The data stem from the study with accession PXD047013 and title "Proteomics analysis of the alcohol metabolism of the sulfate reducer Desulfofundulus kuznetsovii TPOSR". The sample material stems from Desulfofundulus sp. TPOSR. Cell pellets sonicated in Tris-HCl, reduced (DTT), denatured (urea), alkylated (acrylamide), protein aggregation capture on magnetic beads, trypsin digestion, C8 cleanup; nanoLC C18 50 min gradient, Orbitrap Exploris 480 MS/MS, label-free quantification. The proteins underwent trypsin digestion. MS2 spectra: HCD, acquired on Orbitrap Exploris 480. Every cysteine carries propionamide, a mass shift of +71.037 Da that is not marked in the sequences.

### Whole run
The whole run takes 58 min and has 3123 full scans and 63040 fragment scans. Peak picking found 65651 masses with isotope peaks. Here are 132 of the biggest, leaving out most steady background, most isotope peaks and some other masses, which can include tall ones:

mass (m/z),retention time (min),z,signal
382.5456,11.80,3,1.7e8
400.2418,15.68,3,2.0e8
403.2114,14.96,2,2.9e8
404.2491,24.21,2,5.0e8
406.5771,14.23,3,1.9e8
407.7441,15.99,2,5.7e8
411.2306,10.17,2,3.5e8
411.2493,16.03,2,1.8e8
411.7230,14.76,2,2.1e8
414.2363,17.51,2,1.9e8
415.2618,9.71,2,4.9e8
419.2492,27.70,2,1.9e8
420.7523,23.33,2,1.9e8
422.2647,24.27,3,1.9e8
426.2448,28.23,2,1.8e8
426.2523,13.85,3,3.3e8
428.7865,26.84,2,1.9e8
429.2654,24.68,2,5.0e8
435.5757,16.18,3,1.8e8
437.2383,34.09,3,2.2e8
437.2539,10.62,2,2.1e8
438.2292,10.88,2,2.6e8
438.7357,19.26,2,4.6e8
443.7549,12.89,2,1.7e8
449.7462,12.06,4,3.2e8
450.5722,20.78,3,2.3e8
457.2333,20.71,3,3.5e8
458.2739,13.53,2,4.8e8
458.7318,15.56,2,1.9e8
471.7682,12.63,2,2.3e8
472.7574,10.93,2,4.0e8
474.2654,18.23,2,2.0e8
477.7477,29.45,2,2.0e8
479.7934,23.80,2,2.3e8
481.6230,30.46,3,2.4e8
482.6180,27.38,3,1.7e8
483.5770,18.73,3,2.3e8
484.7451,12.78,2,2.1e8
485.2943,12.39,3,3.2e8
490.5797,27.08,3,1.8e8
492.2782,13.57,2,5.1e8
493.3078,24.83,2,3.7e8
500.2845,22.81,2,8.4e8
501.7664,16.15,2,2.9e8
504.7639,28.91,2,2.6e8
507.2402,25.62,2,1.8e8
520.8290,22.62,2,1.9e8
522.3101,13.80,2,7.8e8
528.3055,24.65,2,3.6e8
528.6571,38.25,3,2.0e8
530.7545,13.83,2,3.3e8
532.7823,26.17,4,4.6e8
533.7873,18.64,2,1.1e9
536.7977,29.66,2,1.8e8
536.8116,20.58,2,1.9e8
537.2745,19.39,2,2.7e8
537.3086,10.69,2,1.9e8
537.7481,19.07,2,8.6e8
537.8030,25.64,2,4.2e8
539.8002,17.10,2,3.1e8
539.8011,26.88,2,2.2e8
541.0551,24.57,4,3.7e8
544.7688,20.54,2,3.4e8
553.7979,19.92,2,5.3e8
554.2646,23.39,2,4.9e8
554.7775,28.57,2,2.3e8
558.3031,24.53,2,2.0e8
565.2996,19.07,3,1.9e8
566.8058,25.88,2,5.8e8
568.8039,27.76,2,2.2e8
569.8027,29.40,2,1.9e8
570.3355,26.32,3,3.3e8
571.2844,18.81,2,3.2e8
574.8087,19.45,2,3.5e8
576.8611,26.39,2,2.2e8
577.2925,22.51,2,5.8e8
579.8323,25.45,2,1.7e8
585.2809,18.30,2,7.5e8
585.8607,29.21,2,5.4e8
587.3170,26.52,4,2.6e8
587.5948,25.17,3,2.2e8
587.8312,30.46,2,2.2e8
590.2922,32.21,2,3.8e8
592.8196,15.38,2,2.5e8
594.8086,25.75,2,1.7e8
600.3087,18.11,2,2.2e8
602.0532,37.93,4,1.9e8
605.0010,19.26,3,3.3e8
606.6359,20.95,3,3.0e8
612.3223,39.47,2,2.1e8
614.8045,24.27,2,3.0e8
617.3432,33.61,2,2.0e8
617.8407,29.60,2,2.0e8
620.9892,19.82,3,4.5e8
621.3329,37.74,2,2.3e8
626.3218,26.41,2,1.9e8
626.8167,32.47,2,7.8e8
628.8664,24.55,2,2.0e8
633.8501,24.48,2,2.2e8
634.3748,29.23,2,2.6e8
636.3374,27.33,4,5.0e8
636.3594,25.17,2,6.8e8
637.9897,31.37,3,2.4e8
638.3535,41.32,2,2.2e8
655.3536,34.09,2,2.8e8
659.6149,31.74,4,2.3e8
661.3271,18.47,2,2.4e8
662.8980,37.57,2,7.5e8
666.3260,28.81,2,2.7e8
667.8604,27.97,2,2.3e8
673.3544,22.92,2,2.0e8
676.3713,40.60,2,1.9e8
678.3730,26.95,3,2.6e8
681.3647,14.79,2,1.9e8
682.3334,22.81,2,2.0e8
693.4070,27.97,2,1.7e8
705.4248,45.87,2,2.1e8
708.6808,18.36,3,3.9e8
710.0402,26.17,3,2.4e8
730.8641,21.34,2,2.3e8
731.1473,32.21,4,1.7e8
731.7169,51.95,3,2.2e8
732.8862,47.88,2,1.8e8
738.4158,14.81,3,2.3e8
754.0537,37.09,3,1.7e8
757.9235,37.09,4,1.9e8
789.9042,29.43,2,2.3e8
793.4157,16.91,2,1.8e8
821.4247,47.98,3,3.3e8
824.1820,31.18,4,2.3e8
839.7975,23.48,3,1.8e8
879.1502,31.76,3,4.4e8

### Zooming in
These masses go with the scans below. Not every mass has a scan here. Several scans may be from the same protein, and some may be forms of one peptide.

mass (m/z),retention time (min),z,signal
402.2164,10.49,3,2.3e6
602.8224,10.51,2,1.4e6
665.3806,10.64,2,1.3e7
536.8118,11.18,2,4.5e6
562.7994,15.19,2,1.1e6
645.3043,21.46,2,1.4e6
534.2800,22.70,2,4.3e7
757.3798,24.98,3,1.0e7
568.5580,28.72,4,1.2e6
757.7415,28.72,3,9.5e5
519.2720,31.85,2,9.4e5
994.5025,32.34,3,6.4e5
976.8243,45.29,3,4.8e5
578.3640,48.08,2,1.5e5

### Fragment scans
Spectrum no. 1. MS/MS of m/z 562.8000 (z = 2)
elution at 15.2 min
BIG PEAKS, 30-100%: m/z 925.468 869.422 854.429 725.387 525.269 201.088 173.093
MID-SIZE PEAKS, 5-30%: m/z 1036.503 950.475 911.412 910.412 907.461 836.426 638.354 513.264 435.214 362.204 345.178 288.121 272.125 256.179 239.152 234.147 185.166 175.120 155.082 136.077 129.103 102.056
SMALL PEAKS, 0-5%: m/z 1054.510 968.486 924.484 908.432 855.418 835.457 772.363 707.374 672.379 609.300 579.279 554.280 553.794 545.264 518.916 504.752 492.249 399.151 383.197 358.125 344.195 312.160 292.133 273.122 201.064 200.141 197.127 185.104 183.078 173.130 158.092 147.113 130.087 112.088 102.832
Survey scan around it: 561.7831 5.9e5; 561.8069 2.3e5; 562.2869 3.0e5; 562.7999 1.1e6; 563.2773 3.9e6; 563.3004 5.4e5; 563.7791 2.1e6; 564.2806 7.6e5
Hits:
#1 VRPYGVYDR [99%]
Protein: NADH-quinone oxidoreductase subunit D (nuoD, A0A1M6KVT4, Desulfofundulus thermosubterraneus)
Ions assigned:
869.422 y7
239.152 b2-NH3
175.120 y1
950.475 b8
256.179 b2
136.077 imm Y
435.214 y7 2+
513.264 y8 2+
672.379 b6
504.752 y8-NH3 2+
553.794 precursor-H2O 2+
609.300 y5
112.088 imm R-NH3
554.280 precursor-NH3 2+
835.457 b7
158.092 y1-NH3
772.363 y6
273.122 y2-NH3
Probably mixed in: AEAESLYQSK (2+, m/z 563.28): y1 147.113, b2 201.088, y2 234.147, b3 272.125, y3 362.204, y4 525.269, y5 638.354, y6 725.387, y7 854.429, y8 925.468, y9 1054.510

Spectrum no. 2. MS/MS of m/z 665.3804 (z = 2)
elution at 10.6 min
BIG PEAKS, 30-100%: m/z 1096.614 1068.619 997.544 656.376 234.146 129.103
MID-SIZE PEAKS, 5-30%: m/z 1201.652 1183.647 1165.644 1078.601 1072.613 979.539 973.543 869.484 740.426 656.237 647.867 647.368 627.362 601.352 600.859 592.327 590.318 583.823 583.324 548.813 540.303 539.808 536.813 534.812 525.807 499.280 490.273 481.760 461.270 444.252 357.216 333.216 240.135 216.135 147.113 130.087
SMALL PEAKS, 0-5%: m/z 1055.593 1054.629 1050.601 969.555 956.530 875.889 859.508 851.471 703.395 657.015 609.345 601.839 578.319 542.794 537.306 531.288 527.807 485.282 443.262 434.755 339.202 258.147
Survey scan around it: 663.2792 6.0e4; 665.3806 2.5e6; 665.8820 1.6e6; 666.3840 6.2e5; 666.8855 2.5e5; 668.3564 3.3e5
Hits:
#1 EKVNRLEQVSK [99%]
Protein: Protein translocase subunit SecE (secE, A0A1M6LZT0, Desulfofundulus thermosubterraneus)
Ions assigned:
656.376 precursor-H2O 2+
234.146 y2
1096.614 b9
129.103 y1-H2O
997.544 b8
1068.619 a9
869.484 b7
147.113 y1
1072.613 y9
600.859 y10 2+
592.327 b10 2+
240.135 b2-H2O
548.813 b9 2+
1183.647 b10
499.280 b8 2+
333.216 y3
216.135 y2-H2O
461.270 y4
490.273 b8-H2O 2+
130.087 y1-NH3
539.808 b9-H2O 2+
583.823 b10-NH3 2+
973.543 y8
1165.644 b10-H2O
583.324 b10-H2O 2+
627.362 b5
540.303 b9-NH3 2+
536.813 y9 2+
444.252 y4-NH3
590.318 y5
357.216 b3
1078.601 b9-H2O
979.539 b8-H2O
956.530 y8-NH3
851.471 b7-H2O
443.262 y4-H2O
703.395 y6
339.202 b3-H2O
1055.593 y9-NH3
258.147 b2
859.508 y7
969.555 a8
609.345 b5-H2O
527.807 y9-H2O 2+

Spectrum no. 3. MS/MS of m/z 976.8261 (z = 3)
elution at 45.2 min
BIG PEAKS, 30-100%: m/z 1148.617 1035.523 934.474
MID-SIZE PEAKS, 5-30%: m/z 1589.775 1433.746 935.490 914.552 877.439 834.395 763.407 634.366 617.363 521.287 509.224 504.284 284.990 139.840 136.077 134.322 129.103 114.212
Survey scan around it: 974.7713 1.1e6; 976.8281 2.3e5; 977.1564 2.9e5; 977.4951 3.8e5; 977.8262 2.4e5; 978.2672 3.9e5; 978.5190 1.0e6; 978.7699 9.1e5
Hits:
#1 FLKDLPSLCDEYDGLITGNEIFQAR [99%]
Protein: NADH-quinone oxidoreductase subunit D (nuoD, A0A1M6KVT4, Desulfofundulus thermosubterraneus)
Ions assigned:
1035.523 y9
934.474 y8
1148.617 y10
521.287 y4
634.366 y5
617.363 b5
877.439 y7
763.407 y6
504.284 b4
834.395 b14 2+
136.077 imm Y
1433.746 y13
914.552 b8

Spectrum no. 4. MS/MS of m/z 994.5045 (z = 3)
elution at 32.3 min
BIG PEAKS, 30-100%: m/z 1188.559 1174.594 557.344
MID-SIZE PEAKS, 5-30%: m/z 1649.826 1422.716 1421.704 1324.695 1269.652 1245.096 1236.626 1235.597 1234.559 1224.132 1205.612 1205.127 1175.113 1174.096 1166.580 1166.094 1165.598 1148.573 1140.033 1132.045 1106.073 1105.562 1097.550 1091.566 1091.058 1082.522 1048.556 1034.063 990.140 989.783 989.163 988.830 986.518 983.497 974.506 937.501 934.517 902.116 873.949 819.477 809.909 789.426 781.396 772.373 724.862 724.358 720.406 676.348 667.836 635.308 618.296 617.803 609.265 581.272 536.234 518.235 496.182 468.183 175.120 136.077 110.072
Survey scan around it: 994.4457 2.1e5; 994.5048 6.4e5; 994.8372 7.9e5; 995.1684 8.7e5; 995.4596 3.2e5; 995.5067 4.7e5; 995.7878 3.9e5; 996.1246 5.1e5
Hits:
#1 GDYSLVHPLDHVNLGQSTNDVYPTALR [99%]
Protein: Aspartate ammonia-lyase (SAMN02745219_01262, A0A1M6ENG9, Desulfofundulus thermosubterraneus)
Ions assigned:
557.344 y5
1106.073 y20 2+ isotope
1236.626 y11
989.163 precursor-NH3 3+ isotope
1422.716 y13 isotope
720.406 y6
724.862 b13 2+ isotope
1421.704 y13
772.373 b7
110.072 imm H
724.358 b13 2+
136.077 imm Y
1166.094 y21-NH3 2+ isotope
635.308 b6
1105.562 y20 2+
1097.550 b10
819.477 y7
617.803 b11 2+
988.830 precursor-NH3 3+
1048.556 y9
175.120 y1
1174.096 y21 2+
1165.598 y21-NH3 2+
934.517 y8
518.235 b5-H2O
536.234 b5
676.348 internal PLDHVN

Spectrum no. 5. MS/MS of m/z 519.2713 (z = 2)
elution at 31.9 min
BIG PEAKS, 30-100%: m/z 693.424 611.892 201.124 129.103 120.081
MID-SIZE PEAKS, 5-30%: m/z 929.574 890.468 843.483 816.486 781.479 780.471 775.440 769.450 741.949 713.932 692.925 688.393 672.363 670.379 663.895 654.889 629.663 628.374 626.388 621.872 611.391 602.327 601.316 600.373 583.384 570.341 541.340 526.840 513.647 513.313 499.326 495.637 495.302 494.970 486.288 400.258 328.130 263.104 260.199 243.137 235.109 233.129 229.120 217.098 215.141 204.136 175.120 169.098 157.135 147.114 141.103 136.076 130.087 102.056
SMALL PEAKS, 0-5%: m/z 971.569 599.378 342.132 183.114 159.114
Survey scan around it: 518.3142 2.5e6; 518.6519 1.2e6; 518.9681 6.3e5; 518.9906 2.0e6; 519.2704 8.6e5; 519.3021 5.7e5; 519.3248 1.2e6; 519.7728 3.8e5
Hits:
#1 FDFEVPVGK [99%]
Protein: NADH-quinone oxidoreductase subunit D (nuoD, A0A1M6KVT4, Desulfofundulus thermosubterraneus)
Ions assigned:
129.103 y1-H2O
120.081 imm F
400.258 y4
147.114 y1
775.440 y7
235.109 a2
263.104 b2
499.326 y5
130.087 y1-NH3
890.468 y8
628.374 y6
102.056 imm E
204.136 y2

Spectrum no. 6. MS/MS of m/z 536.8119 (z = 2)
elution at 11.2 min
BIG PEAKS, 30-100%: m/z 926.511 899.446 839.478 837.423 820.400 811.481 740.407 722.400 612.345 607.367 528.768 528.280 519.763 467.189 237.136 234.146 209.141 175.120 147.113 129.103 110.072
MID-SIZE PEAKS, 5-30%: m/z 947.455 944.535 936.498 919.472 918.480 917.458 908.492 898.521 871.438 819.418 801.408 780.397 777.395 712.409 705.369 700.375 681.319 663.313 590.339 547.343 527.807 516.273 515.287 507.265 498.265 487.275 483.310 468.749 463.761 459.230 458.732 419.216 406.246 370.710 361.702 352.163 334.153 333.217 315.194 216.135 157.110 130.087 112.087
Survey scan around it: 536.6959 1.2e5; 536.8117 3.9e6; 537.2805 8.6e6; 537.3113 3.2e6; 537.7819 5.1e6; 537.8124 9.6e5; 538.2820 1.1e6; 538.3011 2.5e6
Compared with scan 2, this peptide measures about 257.14 Da lighter. The peaks in common include scan 2's y1, y2 and y3. Moved by the same mass, divided by the ion's charge: scan 2's b7 to 612.345 (b5 here), b8 to 740.407 (b6 here), b8 2+ to 370.710 (b6 2+ here), b9 to 839.478 (b7 here), b10 to 926.511 (b8 here).
Hits:
#1 VNRLEQVSK [99%]
Protein: Protein translocase subunit SecE (secE, A0A1M6LZT0, Desulfofundulus thermosubterraneus)
Ions assigned:
740.407 b6
234.146 y2
839.478 b7
811.481 a7
147.113 y1
926.511 b8
129.103 y1-H2O
722.400 b6-H2O
612.345 b5
361.702 b6-H2O 2+
527.807 precursor-H2O 2+
130.087 y1-NH3
216.135 y2-H2O
370.710 b6 2+
333.217 y3
898.521 a8
908.492 b8-H2O
487.275 y8 2+
112.087 imm R-NH3
712.409 a6
483.310 b4
463.761 b8 2+
Probably mixed in: HVDDIYRR (2+, m/z 537.28): y1 175.120, b2 237.136, b3 352.163, b4 467.189, y4 607.367, y6 837.423, b7 899.446, y7 936.498

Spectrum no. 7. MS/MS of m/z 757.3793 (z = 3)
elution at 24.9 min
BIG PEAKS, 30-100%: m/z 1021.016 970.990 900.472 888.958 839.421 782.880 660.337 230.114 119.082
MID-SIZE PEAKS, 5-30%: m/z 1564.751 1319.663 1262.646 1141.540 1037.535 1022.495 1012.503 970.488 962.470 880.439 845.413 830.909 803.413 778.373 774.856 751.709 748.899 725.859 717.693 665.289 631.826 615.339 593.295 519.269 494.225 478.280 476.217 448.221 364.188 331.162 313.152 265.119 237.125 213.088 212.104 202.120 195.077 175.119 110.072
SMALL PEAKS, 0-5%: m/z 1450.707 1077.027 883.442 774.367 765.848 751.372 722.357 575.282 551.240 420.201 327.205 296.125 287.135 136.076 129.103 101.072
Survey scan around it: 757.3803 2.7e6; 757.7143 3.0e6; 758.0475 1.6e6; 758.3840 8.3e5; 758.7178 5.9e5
Hits:
#1 TQTYVLNMGPQHPSTHGVFR [99%]
Protein: NADH-quinone oxidoreductase subunit D (nuoD, A0A1M6KVT4, Desulfofundulus thermosubterraneus)
Ions assigned:
900.472 y8
230.114 b2
839.421 y15 2+
1021.016 y18 2+
782.880 y14 2+
888.958 y16 2+
660.337 y12 2+
970.990 y17 2+ isotope
970.488 y17 2+
331.162 b3
725.859 y13 2+
1037.535 y9
313.152 b3-H2O
631.826 y11 2+
1319.663 y12
265.119 internal TY
1262.646 y11
476.217 b4-H2O
364.188 internal TYV
1012.503 y18-NH3 2+
175.119 y1
519.269 y9 2+
830.909 y15-NH3 2+
478.280 y4
237.125 internal TY-CO
110.072 imm H
751.709 precursor-NH3 3+
212.104 b2-H2O
202.120 a2
615.339 y5
1564.751 y14
494.225 b4
593.295 b5
880.439 y16-NH3 2+
213.088 b2-NH3
803.413 y7
774.367 y14-NH3 2+
327.205 internal VLN
136.076 imm Y
420.201 internal GPQH
1450.707 y13
575.282 b5-H2O
101.072 imm Q
751.372 precursor-H2O 3+
883.442 y8-NH3

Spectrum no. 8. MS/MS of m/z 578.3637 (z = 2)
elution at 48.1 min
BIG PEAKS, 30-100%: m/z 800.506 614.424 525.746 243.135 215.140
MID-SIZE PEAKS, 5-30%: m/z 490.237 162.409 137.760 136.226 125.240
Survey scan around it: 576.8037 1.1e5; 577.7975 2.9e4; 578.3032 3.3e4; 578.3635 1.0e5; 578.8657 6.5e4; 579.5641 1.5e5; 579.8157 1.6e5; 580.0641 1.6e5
Hits:
#1 ELIWALALVK [90%]
Protein: Aspartate ammonia-lyase (SAMN02745219_01262, A0A1M6ENG9, Desulfofundulus thermosubterraneus)
Ions assigned:
800.506 y7
215.140 a2
243.135 b2
614.424 y6

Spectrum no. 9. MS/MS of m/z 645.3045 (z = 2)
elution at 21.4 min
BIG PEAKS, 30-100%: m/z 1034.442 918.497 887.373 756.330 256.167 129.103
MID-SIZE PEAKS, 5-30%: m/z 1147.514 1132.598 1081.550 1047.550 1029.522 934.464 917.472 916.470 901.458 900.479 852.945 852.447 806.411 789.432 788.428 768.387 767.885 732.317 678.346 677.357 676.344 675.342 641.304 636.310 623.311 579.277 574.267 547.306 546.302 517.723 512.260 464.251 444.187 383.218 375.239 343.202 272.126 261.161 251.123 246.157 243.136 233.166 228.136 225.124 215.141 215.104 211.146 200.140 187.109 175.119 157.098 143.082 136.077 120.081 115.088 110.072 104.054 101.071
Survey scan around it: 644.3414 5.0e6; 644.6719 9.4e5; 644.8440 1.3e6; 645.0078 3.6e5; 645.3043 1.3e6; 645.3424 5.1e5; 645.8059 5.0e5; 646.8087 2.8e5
Hits:
#1 AALFMDEEHAR [99%]
Protein: Uncharacterized conserved protein YloU, alkaline shock protein (Asp23) family (SAMN02745219_00945, A0A1M6DKB0, Desulfofundulus thermosubterraneus)
Ions assigned:
887.373 y7
1034.442 y8
756.330 y6
256.167 b3
517.723 y8 2+
641.304 y5
175.119 y1
120.081 imm F
143.082 b2
233.166 internal LF-CO
574.267 y9 2+
110.072 imm H
383.218 y3
512.260 y4
115.088 a2
261.161 internal LF
444.187 y7 2+
246.157 y2
104.054 imm M

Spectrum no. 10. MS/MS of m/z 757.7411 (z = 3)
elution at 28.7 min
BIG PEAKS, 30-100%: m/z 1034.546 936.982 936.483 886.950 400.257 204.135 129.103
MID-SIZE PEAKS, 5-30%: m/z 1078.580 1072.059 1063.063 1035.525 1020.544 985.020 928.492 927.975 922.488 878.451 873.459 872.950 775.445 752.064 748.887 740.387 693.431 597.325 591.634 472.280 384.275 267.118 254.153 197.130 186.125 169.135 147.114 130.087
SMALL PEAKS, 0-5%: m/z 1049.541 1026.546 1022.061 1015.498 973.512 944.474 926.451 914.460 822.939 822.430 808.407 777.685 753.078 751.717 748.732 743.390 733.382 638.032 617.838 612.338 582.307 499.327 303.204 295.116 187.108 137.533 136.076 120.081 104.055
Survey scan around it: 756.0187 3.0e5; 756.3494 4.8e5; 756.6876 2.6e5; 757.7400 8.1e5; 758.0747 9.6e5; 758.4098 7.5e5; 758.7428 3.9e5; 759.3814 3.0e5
Against scan 5, the neutral mass is about 1233.67 Da heavier. Recurring here: scan 5's y1, y2, y4, y5 and y7.
Hits:
#1 KVRPYGVYDRFDFEVPVGK [99%]
Protein: NADH-quinone oxidoreductase subunit D (nuoD, A0A1M6KVT4, Desulfofundulus thermosubterraneus)
Ions assigned:
936.982 b15 2+ isotope
936.483 b15 2+
886.950 b14 2+
204.135 y2
400.257 y4
1034.546 b17 2+
129.103 y1-H2O
748.887 b12 2+
1063.063 b18 2+
147.114 y1
186.125 y2-H2O
1078.580 b9
752.064 precursor-NH3 3+
1072.059 y18 2+
130.087 y1-NH3
985.020 b16 2+
384.275 b3
169.135 internal VP-CO
740.387 b12-NH3 2+
927.975 b15-NH3 2+
197.130 internal VP
597.325 y10 2+
254.153 internal PVG
775.445 y7
136.076 imm Y
499.327 y5
120.081 imm F
187.108 y2-NH3
617.838 b10 2+
822.430 b13 2+
944.474 y16 2+
303.204 y3

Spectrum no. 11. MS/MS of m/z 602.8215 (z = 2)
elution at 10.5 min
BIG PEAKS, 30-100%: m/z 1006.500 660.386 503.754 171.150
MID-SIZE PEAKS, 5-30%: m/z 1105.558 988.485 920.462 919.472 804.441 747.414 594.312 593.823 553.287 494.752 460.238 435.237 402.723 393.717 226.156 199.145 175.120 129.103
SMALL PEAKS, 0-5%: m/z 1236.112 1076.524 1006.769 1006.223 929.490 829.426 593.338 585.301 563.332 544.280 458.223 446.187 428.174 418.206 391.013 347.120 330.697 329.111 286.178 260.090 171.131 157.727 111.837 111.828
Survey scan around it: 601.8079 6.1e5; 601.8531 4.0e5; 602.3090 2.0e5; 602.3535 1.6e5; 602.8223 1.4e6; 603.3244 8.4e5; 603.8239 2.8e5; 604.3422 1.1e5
Hits:
#1 VVSDGSPKPYR [99%]
Protein: NADH-quinone oxidoreductase subunit D (nuoD, A0A1M6KVT4, Desulfofundulus thermosubterraneus)
Ions assigned:
1006.500 y9
171.150 a2
503.754 y9 2+
660.386 y5
804.441 y7
553.287 y10 2+
199.145 b2
435.237 y3
919.472 y8
593.823 precursor-H2O 2+
402.723 y7 2+
494.752 y9-H2O 2+
393.717 y7-H2O 2+
175.120 y1
988.485 y9-H2O
226.156 internal PK
460.238 y8 2+
594.312 precursor-NH3 2+
747.414 y6
544.280 y10-H2O 2+
286.178 b3
418.206 y3-NH3
330.697 y5 2+
458.223 b5
347.120 internal SDGS
563.332 y4
260.090 internal SDG

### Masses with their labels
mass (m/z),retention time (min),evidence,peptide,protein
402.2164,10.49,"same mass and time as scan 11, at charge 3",VVSDGSPKPYR,nuoD
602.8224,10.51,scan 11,VVSDGSPKPYR,nuoD
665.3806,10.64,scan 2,EKVNRLEQVSK,secE
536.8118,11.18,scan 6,VNRLEQVSK,secE
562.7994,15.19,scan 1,VRPYGVYDR,nuoD
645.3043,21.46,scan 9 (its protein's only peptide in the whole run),AALFMDEEHAR,"Uncharacterized conserved protein YloU, alkaline shock protein (Asp23) family (A0A1M6DKB0) (rests on one peptide)"
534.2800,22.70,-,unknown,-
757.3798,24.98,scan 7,TQTYVLNMGPQHPSTHGVFR,nuoD
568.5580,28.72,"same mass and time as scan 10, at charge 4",KVRPYGVYDRFDFEVPVGK,nuoD
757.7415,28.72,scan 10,KVRPYGVYDRFDFEVPVGK,nuoD
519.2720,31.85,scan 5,FDFEVPVGK,nuoD
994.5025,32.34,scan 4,GDYSLVHPLDHVNLGQSTNDVYPTALR,Aspartate ammonia-lyase (A0A1M6ENG9)
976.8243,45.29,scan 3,FLKDLPSLCDEYDGLITGNEIFQAR,nuoD
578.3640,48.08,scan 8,ELIWALALVK,Aspartate ammonia-lyase (A0A1M6ENG9)

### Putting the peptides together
- Scans 1, 3, 5, 7, 10 and 11: 6 peptides of NADH-quinone oxidoreductase subunit D (nuoD, A0A1M6KVT4, Desulfofundulus thermosubterraneus). These scans cover residues 3-22, 173-197, 230-248 and 312-322 of its 364 residues.
- Scans 2 and 6: 2 peptides of Protein translocase subunit SecE (secE, A0A1M6LZT0, Desulfofundulus thermosubterraneus). These scans cover residues 38-48 of its 102 residues.
- Scans 4 and 8: 2 peptides of Aspartate ammonia-lyase (SAMN02745219_01262, A0A1M6ENG9, Desulfofundulus thermosubterraneus). These scans cover residues 53-62 and 133-159 of its 490 residues.